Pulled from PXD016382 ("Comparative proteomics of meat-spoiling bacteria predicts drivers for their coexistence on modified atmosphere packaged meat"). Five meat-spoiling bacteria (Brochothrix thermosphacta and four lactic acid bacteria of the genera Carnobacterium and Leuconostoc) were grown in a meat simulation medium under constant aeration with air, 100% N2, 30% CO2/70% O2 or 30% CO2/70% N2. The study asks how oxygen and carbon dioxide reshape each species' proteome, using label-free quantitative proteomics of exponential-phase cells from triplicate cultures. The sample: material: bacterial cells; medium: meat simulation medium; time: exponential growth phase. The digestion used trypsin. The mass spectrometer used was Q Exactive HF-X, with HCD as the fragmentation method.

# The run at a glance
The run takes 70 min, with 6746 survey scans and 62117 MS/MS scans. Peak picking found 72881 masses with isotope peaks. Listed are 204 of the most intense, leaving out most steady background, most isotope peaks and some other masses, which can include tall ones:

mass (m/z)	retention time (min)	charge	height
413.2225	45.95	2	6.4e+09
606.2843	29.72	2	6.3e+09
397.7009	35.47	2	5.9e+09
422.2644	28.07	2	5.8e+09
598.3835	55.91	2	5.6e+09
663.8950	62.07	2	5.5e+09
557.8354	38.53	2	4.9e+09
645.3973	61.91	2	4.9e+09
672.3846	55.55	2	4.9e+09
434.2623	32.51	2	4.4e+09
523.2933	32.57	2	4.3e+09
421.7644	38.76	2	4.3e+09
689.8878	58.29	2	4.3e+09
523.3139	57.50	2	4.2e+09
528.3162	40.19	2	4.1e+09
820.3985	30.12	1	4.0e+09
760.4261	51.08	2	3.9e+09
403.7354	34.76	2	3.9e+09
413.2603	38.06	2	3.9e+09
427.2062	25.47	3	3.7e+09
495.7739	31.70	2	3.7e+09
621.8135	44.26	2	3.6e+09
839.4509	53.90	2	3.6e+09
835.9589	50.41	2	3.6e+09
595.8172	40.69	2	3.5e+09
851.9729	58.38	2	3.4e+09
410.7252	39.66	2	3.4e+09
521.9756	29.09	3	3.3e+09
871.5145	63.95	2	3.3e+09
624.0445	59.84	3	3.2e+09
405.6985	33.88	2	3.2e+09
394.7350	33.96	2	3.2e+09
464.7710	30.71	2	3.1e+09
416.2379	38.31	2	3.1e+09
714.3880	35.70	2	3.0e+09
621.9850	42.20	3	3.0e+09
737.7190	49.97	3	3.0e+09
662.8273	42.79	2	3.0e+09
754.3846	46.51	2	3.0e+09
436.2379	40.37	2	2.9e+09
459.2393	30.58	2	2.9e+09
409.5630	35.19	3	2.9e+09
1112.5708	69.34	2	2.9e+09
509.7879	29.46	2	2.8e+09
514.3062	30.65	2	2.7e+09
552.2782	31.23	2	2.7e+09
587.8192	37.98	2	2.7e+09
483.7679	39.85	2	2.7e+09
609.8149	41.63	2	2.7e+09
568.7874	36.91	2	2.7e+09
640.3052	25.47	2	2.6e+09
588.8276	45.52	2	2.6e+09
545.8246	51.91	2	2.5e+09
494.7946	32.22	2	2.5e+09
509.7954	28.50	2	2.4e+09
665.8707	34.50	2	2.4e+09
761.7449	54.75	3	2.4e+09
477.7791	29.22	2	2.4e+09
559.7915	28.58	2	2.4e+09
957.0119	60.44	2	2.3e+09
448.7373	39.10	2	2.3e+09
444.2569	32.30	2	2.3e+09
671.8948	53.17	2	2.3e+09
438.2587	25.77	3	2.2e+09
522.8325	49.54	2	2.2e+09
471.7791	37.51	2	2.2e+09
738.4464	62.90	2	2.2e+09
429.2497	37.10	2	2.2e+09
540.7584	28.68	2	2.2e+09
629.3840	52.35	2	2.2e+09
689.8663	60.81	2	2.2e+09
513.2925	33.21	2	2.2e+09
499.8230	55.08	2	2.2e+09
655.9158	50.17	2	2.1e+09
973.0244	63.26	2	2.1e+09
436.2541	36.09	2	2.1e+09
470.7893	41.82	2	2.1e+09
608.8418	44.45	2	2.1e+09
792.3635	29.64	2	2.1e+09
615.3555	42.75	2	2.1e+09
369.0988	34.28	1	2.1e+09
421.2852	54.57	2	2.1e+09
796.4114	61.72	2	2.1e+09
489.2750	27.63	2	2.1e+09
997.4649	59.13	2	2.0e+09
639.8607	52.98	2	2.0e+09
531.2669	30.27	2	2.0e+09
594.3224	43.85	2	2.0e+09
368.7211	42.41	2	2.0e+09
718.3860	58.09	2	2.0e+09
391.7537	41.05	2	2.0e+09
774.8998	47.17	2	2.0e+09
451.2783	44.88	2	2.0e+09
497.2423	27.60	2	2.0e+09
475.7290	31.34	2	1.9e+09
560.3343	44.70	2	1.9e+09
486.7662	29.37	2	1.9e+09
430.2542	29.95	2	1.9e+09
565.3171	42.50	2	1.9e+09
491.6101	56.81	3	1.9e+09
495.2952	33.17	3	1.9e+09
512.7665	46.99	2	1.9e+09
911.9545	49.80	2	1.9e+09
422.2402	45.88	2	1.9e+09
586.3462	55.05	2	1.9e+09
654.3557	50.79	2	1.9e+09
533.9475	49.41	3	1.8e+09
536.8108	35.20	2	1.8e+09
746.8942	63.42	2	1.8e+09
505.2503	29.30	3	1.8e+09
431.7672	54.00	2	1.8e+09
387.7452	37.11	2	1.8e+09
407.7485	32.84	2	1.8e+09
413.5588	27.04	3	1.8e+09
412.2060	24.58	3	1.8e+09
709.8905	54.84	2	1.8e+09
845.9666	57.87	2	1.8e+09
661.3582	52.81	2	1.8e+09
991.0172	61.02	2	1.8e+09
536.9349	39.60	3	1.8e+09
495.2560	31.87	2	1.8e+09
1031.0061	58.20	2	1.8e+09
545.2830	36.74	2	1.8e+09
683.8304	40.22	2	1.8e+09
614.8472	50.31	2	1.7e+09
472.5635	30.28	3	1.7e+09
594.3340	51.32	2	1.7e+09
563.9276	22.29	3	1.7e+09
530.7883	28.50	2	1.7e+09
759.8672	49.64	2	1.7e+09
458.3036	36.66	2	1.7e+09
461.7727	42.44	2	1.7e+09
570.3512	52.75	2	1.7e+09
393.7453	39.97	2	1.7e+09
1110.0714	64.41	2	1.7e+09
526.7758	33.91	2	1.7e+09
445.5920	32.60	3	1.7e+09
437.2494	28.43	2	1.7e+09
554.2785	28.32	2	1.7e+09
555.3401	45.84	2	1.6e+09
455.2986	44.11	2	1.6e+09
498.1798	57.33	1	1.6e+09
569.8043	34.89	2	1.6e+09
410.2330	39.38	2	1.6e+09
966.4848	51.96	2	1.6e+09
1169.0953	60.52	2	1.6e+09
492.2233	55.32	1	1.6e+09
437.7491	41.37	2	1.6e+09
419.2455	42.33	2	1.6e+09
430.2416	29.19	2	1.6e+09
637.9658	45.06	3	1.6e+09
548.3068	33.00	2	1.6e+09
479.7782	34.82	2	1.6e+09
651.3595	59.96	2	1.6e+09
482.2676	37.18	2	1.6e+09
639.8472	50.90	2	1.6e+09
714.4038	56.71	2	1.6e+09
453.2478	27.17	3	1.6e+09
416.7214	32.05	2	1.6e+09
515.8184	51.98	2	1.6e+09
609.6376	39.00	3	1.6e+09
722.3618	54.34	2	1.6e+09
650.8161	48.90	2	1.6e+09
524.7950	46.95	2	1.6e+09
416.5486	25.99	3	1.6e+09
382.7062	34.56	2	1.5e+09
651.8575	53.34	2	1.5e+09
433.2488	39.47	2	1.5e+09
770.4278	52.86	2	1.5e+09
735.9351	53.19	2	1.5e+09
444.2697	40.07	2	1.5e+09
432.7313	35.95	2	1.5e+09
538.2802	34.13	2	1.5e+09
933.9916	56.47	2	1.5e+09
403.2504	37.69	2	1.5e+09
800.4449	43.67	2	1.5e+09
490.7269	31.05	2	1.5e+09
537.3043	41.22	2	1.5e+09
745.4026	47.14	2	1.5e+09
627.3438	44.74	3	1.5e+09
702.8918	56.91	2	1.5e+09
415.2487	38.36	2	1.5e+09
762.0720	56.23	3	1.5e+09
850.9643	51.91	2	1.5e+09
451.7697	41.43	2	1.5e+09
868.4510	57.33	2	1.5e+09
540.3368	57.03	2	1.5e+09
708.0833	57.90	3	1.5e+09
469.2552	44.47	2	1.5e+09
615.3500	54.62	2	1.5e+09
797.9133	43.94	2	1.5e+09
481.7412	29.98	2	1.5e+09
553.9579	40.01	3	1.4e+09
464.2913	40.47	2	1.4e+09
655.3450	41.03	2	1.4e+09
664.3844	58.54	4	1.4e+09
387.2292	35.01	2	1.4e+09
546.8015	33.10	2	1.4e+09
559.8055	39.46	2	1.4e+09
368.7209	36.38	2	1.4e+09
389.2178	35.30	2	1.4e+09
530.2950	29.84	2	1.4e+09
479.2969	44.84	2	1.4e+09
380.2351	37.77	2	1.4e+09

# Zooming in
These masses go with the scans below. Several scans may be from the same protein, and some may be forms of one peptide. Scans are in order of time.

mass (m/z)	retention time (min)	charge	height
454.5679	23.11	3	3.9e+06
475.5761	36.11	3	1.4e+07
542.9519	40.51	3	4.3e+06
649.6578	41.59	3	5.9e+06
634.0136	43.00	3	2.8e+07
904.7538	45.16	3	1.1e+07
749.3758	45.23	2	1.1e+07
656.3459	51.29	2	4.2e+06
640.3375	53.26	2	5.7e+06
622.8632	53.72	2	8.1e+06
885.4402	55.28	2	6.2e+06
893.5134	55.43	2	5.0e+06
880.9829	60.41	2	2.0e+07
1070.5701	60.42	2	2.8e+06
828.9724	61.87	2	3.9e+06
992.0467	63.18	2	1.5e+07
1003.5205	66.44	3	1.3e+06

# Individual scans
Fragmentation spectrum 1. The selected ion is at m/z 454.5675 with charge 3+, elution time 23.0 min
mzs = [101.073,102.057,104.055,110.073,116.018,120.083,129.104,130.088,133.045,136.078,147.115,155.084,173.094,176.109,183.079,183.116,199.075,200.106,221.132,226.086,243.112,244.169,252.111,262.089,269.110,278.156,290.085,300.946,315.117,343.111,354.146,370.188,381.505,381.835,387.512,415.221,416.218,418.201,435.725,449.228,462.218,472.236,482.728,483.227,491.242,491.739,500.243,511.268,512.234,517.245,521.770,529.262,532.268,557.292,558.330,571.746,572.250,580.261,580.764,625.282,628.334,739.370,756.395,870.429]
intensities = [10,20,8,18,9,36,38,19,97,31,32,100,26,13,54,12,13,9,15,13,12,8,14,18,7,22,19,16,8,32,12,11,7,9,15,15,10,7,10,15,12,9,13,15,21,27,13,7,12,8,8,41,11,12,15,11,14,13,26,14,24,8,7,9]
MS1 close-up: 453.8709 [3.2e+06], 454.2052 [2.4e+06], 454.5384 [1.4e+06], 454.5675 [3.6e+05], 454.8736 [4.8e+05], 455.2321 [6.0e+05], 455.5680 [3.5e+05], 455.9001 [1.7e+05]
Top candidate: FTAVTDHKEEGK - fairly high
Fragment annotation: imm. H = 110.073 | imm. F = 120.083 | y1-NH3 = 130.088 | y1 = 147.115 | a2 = 221.132 | y4 = 462.218 | y8²⁺ = 472.236 | y9²⁺ = 521.770

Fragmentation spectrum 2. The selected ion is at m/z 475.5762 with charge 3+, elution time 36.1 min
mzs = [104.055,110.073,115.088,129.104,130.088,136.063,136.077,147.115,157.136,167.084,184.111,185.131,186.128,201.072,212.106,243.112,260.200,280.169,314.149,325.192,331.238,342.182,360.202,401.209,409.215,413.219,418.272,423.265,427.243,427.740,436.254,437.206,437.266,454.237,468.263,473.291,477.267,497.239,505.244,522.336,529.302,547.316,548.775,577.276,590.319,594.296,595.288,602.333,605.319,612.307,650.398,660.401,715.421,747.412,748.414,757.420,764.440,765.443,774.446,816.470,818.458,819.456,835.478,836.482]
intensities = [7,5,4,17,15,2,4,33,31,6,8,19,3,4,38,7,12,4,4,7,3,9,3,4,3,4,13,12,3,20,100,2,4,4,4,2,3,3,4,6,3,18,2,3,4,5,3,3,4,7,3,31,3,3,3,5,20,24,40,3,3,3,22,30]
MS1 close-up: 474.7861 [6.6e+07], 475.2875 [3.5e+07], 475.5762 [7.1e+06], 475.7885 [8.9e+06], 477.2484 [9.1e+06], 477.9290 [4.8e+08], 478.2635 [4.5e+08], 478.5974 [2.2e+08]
Top candidate: MNPEHTIEIGQR - fairly high
Fragment annotation: imm. M = 104.055 | imm. H = 110.073 | y3 = 360.202 | y8-H2O²⁺ = 468.263 | y4 = 473.291 | y8²⁺ = 477.267 | y10²⁺ = 590.319 | y5 = 602.333 | y6 = 715.421 | y7 = 816.470

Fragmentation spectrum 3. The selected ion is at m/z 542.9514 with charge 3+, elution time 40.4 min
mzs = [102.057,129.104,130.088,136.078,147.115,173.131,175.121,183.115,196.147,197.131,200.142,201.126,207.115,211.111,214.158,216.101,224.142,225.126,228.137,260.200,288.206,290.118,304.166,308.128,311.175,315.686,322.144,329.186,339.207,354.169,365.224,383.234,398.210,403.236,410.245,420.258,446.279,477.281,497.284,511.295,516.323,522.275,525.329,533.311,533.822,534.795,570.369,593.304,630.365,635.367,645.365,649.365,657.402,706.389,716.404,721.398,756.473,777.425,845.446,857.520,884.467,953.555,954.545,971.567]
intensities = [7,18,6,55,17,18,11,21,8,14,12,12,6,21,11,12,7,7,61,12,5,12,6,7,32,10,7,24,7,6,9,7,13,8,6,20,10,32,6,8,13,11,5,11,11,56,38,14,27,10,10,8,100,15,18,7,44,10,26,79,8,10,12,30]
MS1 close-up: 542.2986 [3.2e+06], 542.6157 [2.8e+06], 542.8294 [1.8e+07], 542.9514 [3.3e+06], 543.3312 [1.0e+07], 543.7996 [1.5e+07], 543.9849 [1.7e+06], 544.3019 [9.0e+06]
Top candidate: KMVYISC(+57.02)NPSTLGR isolated at M+1 - fairly high
Fragment annotation: imm. Y = 136.078 | y1 = 175.121 | y6²⁺ = 315.686 | y4 = 446.279 | y5 = 533.311 | y6 = 630.365 | b5 = 635.367

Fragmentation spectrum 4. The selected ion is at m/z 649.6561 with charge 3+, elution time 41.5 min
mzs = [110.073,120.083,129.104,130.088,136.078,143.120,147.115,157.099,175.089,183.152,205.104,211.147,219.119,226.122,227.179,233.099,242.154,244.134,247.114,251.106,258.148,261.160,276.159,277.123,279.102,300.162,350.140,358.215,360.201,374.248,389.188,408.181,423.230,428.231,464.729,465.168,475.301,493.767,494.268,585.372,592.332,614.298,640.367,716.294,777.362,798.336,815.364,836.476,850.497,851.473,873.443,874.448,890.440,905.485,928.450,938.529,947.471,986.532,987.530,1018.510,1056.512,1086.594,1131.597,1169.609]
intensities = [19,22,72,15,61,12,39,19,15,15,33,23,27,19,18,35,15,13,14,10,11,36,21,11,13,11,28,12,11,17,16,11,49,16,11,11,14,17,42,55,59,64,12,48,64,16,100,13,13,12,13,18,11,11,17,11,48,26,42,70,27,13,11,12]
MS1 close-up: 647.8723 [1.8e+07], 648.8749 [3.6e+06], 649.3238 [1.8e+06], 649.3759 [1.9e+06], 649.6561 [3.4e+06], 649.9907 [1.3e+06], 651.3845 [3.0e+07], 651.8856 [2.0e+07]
Top candidate: KNEDDNVIAGLYGEGSHK isolated at M+1 - high
Fragment annotation: imm. H = 110.073 | y1-H2O = 129.104 | y1-NH3 = 130.088 | imm. Y = 136.078 | y1 = 147.115 | b2-NH3 = 226.122 | internal IAG = 242.154 | b6-NH3²⁺ = 350.140 | y7²⁺ = 389.188 | b7²⁺ = 408.181 | y4 = 428.231 | b8²⁺ = 464.729 | y6 = 614.298 | b6 = 716.294 | y7 = 777.362 | b7-NH3 = 798.336 | b7 = 815.364 | b8 = 928.450 | y9 = 947.471 | y10 = 1018.510 | b10 = 1056.512 | y11 = 1131.597

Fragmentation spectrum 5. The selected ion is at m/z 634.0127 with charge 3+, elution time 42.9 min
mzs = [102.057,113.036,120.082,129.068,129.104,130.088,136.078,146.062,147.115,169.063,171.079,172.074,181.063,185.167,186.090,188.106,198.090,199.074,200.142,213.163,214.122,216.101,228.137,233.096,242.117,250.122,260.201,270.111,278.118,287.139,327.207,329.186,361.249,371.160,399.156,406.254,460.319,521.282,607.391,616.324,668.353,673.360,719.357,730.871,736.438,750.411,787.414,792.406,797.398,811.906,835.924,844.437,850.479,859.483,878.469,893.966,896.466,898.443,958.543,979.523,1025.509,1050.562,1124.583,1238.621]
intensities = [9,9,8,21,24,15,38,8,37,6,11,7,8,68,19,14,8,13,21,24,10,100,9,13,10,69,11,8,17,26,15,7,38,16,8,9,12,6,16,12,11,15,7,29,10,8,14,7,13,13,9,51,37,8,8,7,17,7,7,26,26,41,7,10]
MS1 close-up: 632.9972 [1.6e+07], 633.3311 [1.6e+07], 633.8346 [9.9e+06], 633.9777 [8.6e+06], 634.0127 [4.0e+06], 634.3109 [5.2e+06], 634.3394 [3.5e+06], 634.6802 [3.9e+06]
Top candidate: LVNIDNC(+57.02)LVQRPETTK - high
Fragment annotation: imm. E = 102.057 | y1-H2O = 129.104 | y1-NH3 = 130.088 | y1 = 147.115 | a2 = 185.167 | b2 = 213.163 | b3 = 327.207 | y11²⁺ = 673.360 | y12²⁺ = 730.871 | y13²⁺ = 787.414 | y14-NH3²⁺ = 835.924 | y14²⁺ = 844.437 | y7 = 859.483 | y15²⁺ = 893.966 | y8 = 958.543
Probably co-isolated: TNAENEFVTIK/2 at m/z 633.33, with b2 = 216.101 | y2 = 260.201 | b3 = 287.139 | y3 = 361.249 | y4 = 460.319 | y5 = 607.391 | y6 = 736.438 | y7 = 850.479 | y8 = 979.523 | y9 = 1050.562

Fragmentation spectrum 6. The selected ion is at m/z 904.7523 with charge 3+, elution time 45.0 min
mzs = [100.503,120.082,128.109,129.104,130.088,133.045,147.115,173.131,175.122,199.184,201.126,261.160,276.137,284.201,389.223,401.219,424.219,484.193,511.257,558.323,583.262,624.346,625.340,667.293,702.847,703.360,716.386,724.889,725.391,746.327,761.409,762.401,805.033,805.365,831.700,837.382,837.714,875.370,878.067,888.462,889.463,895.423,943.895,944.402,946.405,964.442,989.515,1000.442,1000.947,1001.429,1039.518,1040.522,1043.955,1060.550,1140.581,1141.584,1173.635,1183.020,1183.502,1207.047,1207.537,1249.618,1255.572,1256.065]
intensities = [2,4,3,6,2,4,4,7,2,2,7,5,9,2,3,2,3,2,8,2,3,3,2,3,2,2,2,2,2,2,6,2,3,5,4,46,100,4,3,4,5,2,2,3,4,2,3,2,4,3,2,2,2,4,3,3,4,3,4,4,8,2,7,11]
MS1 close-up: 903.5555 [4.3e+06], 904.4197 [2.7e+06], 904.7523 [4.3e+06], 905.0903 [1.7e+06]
Top candidate: VTPPC(+57.02)EVYEAC(+57.02)GGC(+57.02)QLQHLSYNK isolated at M+2 - fairly high
Fragment annotation: y1-H2O = 129.104 | y1-NH3 = 130.088 | imm. C(cam) = 133.045 | y1 = 147.115 | a2 = 173.131 | b2 = 201.126 | y2 = 261.160 | y3 = 424.219 | y4 = 511.257 | y5 = 624.346 | y12²⁺ = 702.847 | y6 = 761.409 | y20³⁺ = 805.033 | y20³⁺ M+1 = 805.365 | y21³⁺ = 837.382 | y21³⁺ M+1 = 837.714 | y7 = 889.463 | y16²⁺ = 964.442 | b18²⁺ = 1043.955 | y20²⁺ = 1207.047 | y21²⁺ = 1255.572 | y21²⁺ M+1 = 1256.065

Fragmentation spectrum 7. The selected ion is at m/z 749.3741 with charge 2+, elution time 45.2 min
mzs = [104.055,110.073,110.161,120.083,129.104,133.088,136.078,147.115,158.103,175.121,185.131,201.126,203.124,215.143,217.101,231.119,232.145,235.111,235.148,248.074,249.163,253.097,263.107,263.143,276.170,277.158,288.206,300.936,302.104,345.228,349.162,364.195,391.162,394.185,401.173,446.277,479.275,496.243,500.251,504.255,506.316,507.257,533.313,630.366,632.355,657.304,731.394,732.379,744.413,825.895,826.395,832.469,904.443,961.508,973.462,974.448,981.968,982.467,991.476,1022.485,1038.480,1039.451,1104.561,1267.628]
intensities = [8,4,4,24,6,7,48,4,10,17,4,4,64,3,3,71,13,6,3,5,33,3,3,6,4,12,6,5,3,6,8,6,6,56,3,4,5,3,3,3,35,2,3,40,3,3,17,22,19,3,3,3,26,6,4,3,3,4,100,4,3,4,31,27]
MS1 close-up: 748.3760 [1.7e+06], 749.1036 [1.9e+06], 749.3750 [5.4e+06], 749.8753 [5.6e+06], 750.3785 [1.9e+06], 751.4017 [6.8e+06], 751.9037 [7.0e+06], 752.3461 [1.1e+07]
Top candidate: MVYISC(+57.02)NPSTLGR - high
Fragment annotation: imm. M = 104.055 | imm. Y = 136.078 | y1 = 175.121 | internal IS = 201.126 | a2 = 203.124 | internal TL = 215.143 | b2 = 231.119 | y2 = 232.145 | internal VY-CO = 235.148 | internal SC(+57.02) = 248.074 | internal YI-CO = 249.163 | internal VY = 263.143 | internal YI = 277.158 | y3 = 345.228 | y7-NH3²⁺ = 364.195 | b3 = 394.185 | y4 = 446.277 | y9²⁺ = 496.243 | y5 = 533.313 | y6 = 630.366 | y7 = 744.413 | y8 = 904.443 | y9-H2O = 973.462 | y9-NH3 = 974.448 | y9 = 991.476 | y10 = 1104.561 | y11 = 1267.628

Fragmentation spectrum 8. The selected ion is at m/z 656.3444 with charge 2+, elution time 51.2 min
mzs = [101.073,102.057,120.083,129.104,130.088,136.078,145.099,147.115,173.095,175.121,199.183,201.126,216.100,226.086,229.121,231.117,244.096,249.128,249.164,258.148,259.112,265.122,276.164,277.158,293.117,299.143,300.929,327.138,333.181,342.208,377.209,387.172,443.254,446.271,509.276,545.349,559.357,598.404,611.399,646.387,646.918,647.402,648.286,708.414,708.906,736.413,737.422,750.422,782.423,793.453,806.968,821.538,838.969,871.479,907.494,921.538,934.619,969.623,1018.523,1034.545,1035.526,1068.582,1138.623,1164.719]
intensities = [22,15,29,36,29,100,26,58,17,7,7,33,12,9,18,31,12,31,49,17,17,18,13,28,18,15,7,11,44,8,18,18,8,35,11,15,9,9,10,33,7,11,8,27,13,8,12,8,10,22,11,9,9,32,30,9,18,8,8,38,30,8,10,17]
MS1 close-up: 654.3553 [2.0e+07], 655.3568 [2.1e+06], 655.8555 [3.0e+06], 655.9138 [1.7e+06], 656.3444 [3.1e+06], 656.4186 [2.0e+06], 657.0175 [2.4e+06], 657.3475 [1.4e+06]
Top candidate: EFQNFSLIGEK - fairly high
Fragment annotation: imm. Q = 101.073 | a1 = 102.057 | imm. F = 120.083 | y1-H2O = 129.104 | y1-NH3 = 130.088 | y1 = 147.115 | a2 = 249.128 | y2-H2O = 258.148 | b2-H2O = 259.112 | y2 = 276.164 | y3 = 333.181 | b3-H2O = 387.172 | y4 = 446.271 | y9-H2O²⁺ = 509.276 | y5 = 559.357 | y6 = 646.387 | b5-H2O = 648.286 | y7 = 793.453 | y8 = 907.494 | y9-NH3 = 1018.523
Probably co-isolated: DIILRPIITEK/2 at m/z 655.92, with b2 = 229.121 | b3 = 342.208 | y3 = 377.209 | b5 = 611.399 | b7 = 821.538 | b8 = 934.619 | y8 = 969.623 | b10 = 1164.719

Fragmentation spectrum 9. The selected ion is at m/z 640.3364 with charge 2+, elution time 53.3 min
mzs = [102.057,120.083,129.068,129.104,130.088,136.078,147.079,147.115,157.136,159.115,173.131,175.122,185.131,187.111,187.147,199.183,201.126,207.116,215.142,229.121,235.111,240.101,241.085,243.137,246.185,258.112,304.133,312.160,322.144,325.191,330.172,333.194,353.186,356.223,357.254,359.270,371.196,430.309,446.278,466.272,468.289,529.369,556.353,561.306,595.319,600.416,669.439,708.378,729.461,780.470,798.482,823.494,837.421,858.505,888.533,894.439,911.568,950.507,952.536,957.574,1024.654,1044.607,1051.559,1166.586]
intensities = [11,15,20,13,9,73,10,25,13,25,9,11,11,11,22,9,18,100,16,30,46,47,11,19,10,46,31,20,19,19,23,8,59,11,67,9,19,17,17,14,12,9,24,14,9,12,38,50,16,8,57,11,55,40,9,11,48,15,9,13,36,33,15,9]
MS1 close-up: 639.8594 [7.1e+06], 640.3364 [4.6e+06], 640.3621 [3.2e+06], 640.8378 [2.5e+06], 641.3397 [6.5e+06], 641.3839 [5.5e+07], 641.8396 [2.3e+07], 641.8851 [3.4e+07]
Top candidate: LDTLEFDLSAR - high
Fragment annotation: imm. E = 102.057 | imm. F = 120.083 | y1 = 175.122 | a2 = 201.126 | b2 = 229.121 | b3-H2O = 312.160 | b3 = 330.172 | y3 = 333.194 | y4 = 446.278 | y5 = 561.306 | y6 = 708.378 | y7 = 837.421 | y8 = 950.507 | y9 = 1051.559 | y10 = 1166.586
Probably co-isolated: AYSVEEAVALVK/2 at m/z 639.86, with y1 = 147.115 | b2 = 235.111 | y2 = 246.185 | b3 = 322.144 | y3 = 359.270 | y4 = 430.309 | y6 = 600.416 | y7 = 729.461 | y8 = 858.505 | y9 = 957.574 | y10 = 1044.607

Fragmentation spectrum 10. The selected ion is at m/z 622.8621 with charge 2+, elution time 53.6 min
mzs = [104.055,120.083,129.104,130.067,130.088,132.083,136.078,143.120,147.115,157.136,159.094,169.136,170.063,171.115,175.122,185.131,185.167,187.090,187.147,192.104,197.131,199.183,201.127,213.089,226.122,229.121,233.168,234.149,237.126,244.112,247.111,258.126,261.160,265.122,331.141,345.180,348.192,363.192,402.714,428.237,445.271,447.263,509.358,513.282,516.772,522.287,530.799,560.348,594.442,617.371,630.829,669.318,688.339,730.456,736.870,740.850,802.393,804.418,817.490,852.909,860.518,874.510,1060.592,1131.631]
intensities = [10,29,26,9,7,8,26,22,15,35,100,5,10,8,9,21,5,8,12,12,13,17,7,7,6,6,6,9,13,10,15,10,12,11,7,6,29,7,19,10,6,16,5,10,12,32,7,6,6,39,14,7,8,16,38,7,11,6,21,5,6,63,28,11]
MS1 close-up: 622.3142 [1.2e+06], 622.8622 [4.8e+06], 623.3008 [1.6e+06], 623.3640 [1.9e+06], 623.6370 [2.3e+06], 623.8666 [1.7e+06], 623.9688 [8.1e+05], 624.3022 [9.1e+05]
Top candidate: LAWGSIGLVSNK - low / IAWGSIGLVSNK - low
Fragment annotation for the leading candidate: y1-H2O = 129.104 | y1-NH3 = 130.088 | internal IG-CO = 143.120 | y1 = 147.115 | a2 = 157.136 | imm. W = 159.094 | internal IG = 171.115 | b2 = 185.131 | internal SI = 201.127 | internal WG = 244.112 | internal AW = 258.126 | y2 = 261.160 | y3 = 348.192 | b4 = 428.237 | y4 = 447.263 | y10-NH3²⁺ = 522.287 | y10²⁺ = 530.799 | y5 = 560.348 | y6 = 617.371 | y7 = 730.456 | y8 = 817.490 | y9 = 874.510 | y10 = 1060.592 | y11 = 1131.631

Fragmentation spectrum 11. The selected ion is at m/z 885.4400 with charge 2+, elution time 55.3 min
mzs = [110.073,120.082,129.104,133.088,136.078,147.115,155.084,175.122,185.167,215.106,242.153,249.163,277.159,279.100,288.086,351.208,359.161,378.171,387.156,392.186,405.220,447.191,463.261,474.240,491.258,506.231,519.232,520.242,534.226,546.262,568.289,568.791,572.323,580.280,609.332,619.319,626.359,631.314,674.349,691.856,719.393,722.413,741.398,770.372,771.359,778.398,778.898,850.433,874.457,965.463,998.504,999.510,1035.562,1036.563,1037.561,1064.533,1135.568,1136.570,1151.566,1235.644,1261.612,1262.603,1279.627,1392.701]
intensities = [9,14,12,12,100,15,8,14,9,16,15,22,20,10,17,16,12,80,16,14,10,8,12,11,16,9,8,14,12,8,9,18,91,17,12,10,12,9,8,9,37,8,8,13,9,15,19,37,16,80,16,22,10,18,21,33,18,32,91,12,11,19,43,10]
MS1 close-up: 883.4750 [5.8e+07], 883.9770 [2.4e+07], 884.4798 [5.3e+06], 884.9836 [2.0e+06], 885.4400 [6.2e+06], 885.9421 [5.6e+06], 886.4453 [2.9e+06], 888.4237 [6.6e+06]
Top candidate: VDYLQSVDMFPQTAR - high
Fragment annotation: imm. F = 120.082 | imm. Y = 136.078 | y1 = 175.122 | b2 = 215.106 | internal LQ = 242.153 | internal YL-CO = 249.163 | internal YL = 277.159 | internal DY = 279.100 | b3 = 378.171 | internal DYL = 392.186 | internal YLQ = 405.220 | a4 = 463.261 | internal FPQT = 474.240 | b4 = 491.258 | y5 = 572.323 | b5 = 619.319 | y11-H2O²⁺ = 631.314 | y6 = 719.393 | y13²⁺ = 778.398 | y13²⁺ M+1 = 778.898 | y7 = 850.433 | y8 = 965.463 | y9 = 1064.533 | y10 = 1151.566 | y11-H2O = 1261.612 | y11-NH3 = 1262.603 | y11 = 1279.627 | y12 = 1392.701

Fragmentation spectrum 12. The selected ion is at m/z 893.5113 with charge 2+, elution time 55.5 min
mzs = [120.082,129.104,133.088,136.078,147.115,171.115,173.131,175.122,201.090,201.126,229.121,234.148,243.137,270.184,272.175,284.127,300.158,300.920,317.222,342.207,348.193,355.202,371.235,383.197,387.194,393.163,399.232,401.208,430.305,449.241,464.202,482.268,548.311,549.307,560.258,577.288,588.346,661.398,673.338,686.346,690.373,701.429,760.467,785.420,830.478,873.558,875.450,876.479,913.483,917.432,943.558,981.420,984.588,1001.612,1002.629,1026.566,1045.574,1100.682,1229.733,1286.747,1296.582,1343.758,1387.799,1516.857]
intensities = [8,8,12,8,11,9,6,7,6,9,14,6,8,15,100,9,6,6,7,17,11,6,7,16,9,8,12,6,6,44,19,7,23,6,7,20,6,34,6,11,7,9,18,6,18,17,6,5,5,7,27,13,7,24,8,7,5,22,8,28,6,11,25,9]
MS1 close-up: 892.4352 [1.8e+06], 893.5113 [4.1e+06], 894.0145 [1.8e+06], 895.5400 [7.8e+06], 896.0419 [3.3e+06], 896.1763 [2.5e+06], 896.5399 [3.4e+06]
Top candidate: VGIETGEVQLVLVTNSK - high
Fragment annotation: a2 = 129.104 | y1 = 147.115 | y2 = 234.148 | b3 = 270.184 | internal GIE = 300.158 | y3 = 348.193 | a4 = 371.235 | internal TGEV = 387.194 | b4 = 399.232 | internal GIET = 401.208 | y4 = 449.241 | b5-H2O = 482.268 | y5 = 548.311 | y6 = 661.398 | b7 = 686.346 | y7 = 760.467 | b8 = 785.420 | y8 = 873.558 | b9 = 913.483 | y9-NH3 = 984.588 | y9 = 1001.612 | b10 = 1026.566 | y10 = 1100.682 | y11 = 1229.733 | y12 = 1286.747 | y13 = 1387.799

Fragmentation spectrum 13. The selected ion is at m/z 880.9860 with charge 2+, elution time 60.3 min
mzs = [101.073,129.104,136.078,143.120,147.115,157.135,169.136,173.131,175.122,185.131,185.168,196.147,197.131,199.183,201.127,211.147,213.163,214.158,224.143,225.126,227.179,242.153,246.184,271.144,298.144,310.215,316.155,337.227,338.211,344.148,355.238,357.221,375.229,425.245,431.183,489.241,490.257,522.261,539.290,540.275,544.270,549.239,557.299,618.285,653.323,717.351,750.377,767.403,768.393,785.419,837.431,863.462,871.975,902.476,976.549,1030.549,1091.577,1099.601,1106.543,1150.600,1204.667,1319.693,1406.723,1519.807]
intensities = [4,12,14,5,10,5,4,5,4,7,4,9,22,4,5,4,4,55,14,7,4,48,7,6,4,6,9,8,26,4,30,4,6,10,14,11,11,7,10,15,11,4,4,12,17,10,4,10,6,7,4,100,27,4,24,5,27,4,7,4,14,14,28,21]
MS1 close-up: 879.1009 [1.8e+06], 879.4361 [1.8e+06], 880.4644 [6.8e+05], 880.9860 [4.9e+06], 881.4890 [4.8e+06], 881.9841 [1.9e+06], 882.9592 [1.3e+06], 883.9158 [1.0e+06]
Top candidate: QLLSDLDIPIYDEVK - high
Fragment annotation: a1 = 101.073 | y1-H2O = 129.104 | imm. Y = 136.078 | y1 = 147.115 | internal LS-CO = 173.131 | internal LL-CO = 199.183 | internal LS = 201.127 | internal IP = 211.147 | a2 = 214.158 | b2-H2O = 224.143 | b2-NH3 = 225.126 | internal LL = 227.179 | b2 = 242.153 | y2 = 246.184 | internal LSD-H2O = 298.144 | internal LSD = 316.155 | b3-H2O = 337.227 | b3-NH3 = 338.211 | internal DLD = 344.148 | b3 = 355.238 | y3-H2O = 357.221 | y3 = 375.229 | b4-NH3 = 425.245 | internal SDLD = 431.183 | internal PIYD = 489.241 | y4 = 490.257 | b5-H2O = 539.290 | b5-NH3 = 540.275 | b5 = 557.299 | internal PIYDE = 618.285 | y5 = 653.323 | internal PIYDEV = 717.351 | b7-H2O = 767.403 | b7-NH3 = 768.393 | b7 = 785.419 | y7 = 863.462 | parent-H2O²⁺ = 871.975 | y8 = 976.549 | y9 = 1091.577 | y10 = 1204.667 | y11 = 1319.693 | y12 = 1406.723 | y13 = 1519.807

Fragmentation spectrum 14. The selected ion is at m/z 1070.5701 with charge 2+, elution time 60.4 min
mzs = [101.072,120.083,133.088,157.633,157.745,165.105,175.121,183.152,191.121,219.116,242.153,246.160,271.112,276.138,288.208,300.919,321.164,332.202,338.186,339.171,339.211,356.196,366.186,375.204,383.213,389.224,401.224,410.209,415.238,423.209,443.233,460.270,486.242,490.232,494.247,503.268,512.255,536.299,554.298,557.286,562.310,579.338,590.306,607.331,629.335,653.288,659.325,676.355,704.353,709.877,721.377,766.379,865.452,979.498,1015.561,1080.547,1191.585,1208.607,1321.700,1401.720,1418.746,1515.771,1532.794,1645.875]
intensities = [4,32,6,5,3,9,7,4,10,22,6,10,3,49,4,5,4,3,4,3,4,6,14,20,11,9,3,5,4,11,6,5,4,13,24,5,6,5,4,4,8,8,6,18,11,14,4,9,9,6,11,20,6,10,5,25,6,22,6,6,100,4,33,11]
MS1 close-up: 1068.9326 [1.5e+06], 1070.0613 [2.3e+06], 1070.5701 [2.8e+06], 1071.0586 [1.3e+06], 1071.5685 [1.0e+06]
Top candidate: AFFQLNPIQTNVLYDEAR isolated at M+1 - high
Fragment annotation: imm. Q = 101.072 | imm. F = 120.083 | y1 = 175.121 | a2 = 191.121 | b2 = 219.116 | internal QL = 242.153 | y2 = 246.160 | internal FQ = 276.138 | internal QLN = 356.196 | b3 = 366.186 | y3 = 375.204 | internal FQL = 389.224 | internal FFQ = 423.209 | internal QTNV = 443.233 | y4 = 490.232 | b4 = 494.247 | internal FQLN = 503.268 | internal PIQTN = 554.298 | a5 = 579.338 | b5-NH3 = 590.306 | b5 = 607.331 | b6-NH3 = 704.353 | y12²⁺ = 709.877 | b6 = 721.377 | y6 = 766.379 | y7 = 865.452 | y8 = 979.498 | y9 = 1080.547 | y10-NH3 = 1191.585 | y10 = 1208.607 | y11 = 1321.700 | y12-NH3 = 1401.720 | y12 = 1418.746 | y13-NH3 = 1515.771 | y13 = 1532.794 | y14 = 1645.875

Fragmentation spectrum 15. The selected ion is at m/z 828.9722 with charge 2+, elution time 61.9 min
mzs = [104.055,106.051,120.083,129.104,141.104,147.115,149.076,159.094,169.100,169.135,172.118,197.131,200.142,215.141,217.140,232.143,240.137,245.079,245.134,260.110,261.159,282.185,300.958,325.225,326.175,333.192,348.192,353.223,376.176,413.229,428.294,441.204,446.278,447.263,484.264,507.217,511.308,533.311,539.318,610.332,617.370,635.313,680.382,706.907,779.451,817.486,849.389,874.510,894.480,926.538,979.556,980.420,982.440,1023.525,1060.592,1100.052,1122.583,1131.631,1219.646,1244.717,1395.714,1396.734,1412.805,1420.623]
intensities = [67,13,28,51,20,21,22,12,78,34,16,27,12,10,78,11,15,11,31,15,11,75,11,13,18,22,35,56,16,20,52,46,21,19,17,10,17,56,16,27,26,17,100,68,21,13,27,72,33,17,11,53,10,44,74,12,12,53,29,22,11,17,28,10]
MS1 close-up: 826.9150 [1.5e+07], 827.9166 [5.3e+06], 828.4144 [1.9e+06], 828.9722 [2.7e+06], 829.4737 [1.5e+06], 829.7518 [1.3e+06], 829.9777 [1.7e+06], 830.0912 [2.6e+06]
Top candidate: MIPALAWGSIGLVSNK - low / MIPAIAWGSIGLVSNK - low
Fragment annotation for the leading candidate: imm. M = 104.055 | y1-H2O = 129.104 | y1 = 147.115 | imm. W = 159.094 | a2 = 217.140 | b2 = 245.134 | y2 = 261.159 | internal IPA = 282.185 | y3 = 348.192 | internal PALA = 353.223 | b4 = 413.229 | y4 = 447.263 | y6 = 617.370 | y14²⁺ = 706.907 | y8 = 817.486 | y9 = 874.510 | y10 = 1060.592 | y11 = 1131.631 | y12 = 1244.717 | y14 = 1412.805

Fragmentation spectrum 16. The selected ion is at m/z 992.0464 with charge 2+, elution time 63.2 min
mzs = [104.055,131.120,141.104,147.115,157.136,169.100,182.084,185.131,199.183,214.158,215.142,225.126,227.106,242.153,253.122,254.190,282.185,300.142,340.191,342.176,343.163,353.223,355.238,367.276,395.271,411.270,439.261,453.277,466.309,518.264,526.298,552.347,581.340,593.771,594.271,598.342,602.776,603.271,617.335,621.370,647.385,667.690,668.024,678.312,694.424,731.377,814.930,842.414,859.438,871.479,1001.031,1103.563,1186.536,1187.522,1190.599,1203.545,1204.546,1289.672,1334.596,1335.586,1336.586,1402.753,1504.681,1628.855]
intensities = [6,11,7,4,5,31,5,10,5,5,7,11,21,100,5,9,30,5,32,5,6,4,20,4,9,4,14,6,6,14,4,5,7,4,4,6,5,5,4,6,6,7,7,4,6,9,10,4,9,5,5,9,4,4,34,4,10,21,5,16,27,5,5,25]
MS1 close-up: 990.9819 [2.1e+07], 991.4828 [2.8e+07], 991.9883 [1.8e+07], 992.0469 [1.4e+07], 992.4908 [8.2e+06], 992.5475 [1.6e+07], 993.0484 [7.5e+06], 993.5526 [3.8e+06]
Top candidate: LQLPEIVSIMQNVNQEK - high
Fragment annotation: imm. M = 104.055 | y1 = 147.115 | a2 = 214.158 | b2-NH3 = 225.126 | internal PE = 227.106 | b2 = 242.153 | internal LPE = 340.191 | b3 = 355.238 | internal PEIV = 439.261 | internal LPEI = 453.277 | y4 = 518.264 | internal PEIVS = 526.298 | b5 = 581.340 | y5 = 617.335 | b6 = 694.424 | y6 = 731.377 | y14²⁺ = 814.930 | y7-NH3 = 842.414 | y7 = 859.438 | y15²⁺ = 871.479 | y9 = 1103.563 | y10 = 1190.599 | y11 = 1289.672 | y12 = 1402.753 | y14 = 1628.855

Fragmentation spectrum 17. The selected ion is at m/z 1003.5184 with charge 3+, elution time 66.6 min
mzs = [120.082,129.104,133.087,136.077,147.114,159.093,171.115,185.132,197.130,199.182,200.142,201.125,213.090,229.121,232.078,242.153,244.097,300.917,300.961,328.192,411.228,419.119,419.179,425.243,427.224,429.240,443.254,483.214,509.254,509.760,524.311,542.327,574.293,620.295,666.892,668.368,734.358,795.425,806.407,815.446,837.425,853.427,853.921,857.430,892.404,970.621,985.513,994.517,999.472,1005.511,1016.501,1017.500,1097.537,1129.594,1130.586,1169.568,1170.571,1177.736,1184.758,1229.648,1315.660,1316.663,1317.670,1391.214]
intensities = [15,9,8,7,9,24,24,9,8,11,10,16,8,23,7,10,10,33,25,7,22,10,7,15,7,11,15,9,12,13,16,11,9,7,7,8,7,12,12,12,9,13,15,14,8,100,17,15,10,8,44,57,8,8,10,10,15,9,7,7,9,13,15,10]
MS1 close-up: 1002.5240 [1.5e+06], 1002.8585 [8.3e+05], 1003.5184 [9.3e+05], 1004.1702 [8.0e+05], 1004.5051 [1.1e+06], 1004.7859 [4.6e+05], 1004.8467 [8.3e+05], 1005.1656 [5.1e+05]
Top candidate: no reliable match

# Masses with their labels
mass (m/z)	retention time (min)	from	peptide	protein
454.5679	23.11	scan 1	FTAVTDHKEEGK	Glucose transporter GlcU (A0A2R7ZYK9)
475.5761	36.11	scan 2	MNPEHTIEIGQR	23S rRNA (Uracil(1939)-C(5))-methyltransferase RlmD (A0A7Z8D0I2)
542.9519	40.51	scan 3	KMVYISC(+57.02)NPSTLGR isolated at M+1	23S rRNA (Uracil(1939)-C(5))-methyltransferase RlmD (A0A7Z8D0I2)
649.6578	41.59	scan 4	KNEDDNVIAGLYGEGSHK isolated at M+1	23S rRNA (Uracil(1939)-C(5))-methyltransferase RlmD (A0A7Z8D0I2)
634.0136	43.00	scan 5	LVNIDNC(+57.02)LVQRPETTK	23S rRNA (Uracil(1939)-C(5))-methyltransferase RlmD (A0A7Z8D0I2)
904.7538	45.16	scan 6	VTPPC(+57.02)EVYEAC(+57.02)GGC(+57.02)QLQHLSYNK isolated at M+2	23S rRNA (Uracil(1939)-C(5))-methyltransferase RlmD (A0A7Z8D0I2)
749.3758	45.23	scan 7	MVYISC(+57.02)NPSTLGR	23S rRNA (Uracil(1939)-C(5))-methyltransferase RlmD (A0A7Z8D0I2)
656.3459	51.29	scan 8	EFQNFSLIGEK	-
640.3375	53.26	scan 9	LDTLEFDLSAR	23S rRNA (Uracil(1939)-C(5))-methyltransferase RlmD (A0A7Z8D0I2)
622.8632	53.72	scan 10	LAWGSIGLVSNK (I or L uncertain)	Glucose transporter GlcU (A0A2R7ZYK9)
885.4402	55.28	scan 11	VDYLQSVDMFPQTAR	23S rRNA (Uracil(1939)-C(5))-methyltransferase RlmD (A0A7Z8D0I2)
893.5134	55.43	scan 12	VGIETGEVQLVLVTNSK	23S rRNA (Uracil(1939)-C(5))-methyltransferase RlmD (A0A7Z8D0I2)
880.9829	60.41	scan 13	QLLSDLDIPIYDEVK	23S rRNA (Uracil(1939)-C(5))-methyltransferase RlmD (A0A7Z8D0I2)
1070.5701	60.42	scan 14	AFFQLNPIQTNVLYDEAR isolated at M+1	23S rRNA (Uracil(1939)-C(5))-methyltransferase RlmD (A0A7Z8D0I2)
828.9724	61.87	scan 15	MIPALAWGSIGLVSNK (I or L uncertain)	Glucose transporter GlcU (A0A2R7ZYK9)
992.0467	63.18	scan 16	LQLPEIVSIMQNVNQEK	23S rRNA (Uracil(1939)-C(5))-methyltransferase RlmD (A0A7Z8D0I2)
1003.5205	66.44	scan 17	unlabelled	-

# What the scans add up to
- Scans 1, 10 and 15: 3 peptides of Glucose transporter GlcU (CKN69_01430, A0A2R7ZYK9). These scans cover residues 7-22 and 132-143 of its 283 residues.
- Scans 2, 3, 4, 5, 6, 7, 9, 11, 12, 13, 14 and 16: 12 peptides of 23S rRNA (Uracil(1939)-C(5))-methyltransferase RlmD (CKN69_01990, A0A7Z8D0I2). These scans cover residues 1-12, 73-95, 143-176, 183-197, 209-225, 239-255, 277-305, 410-423 and 434-448 of its 458 residues.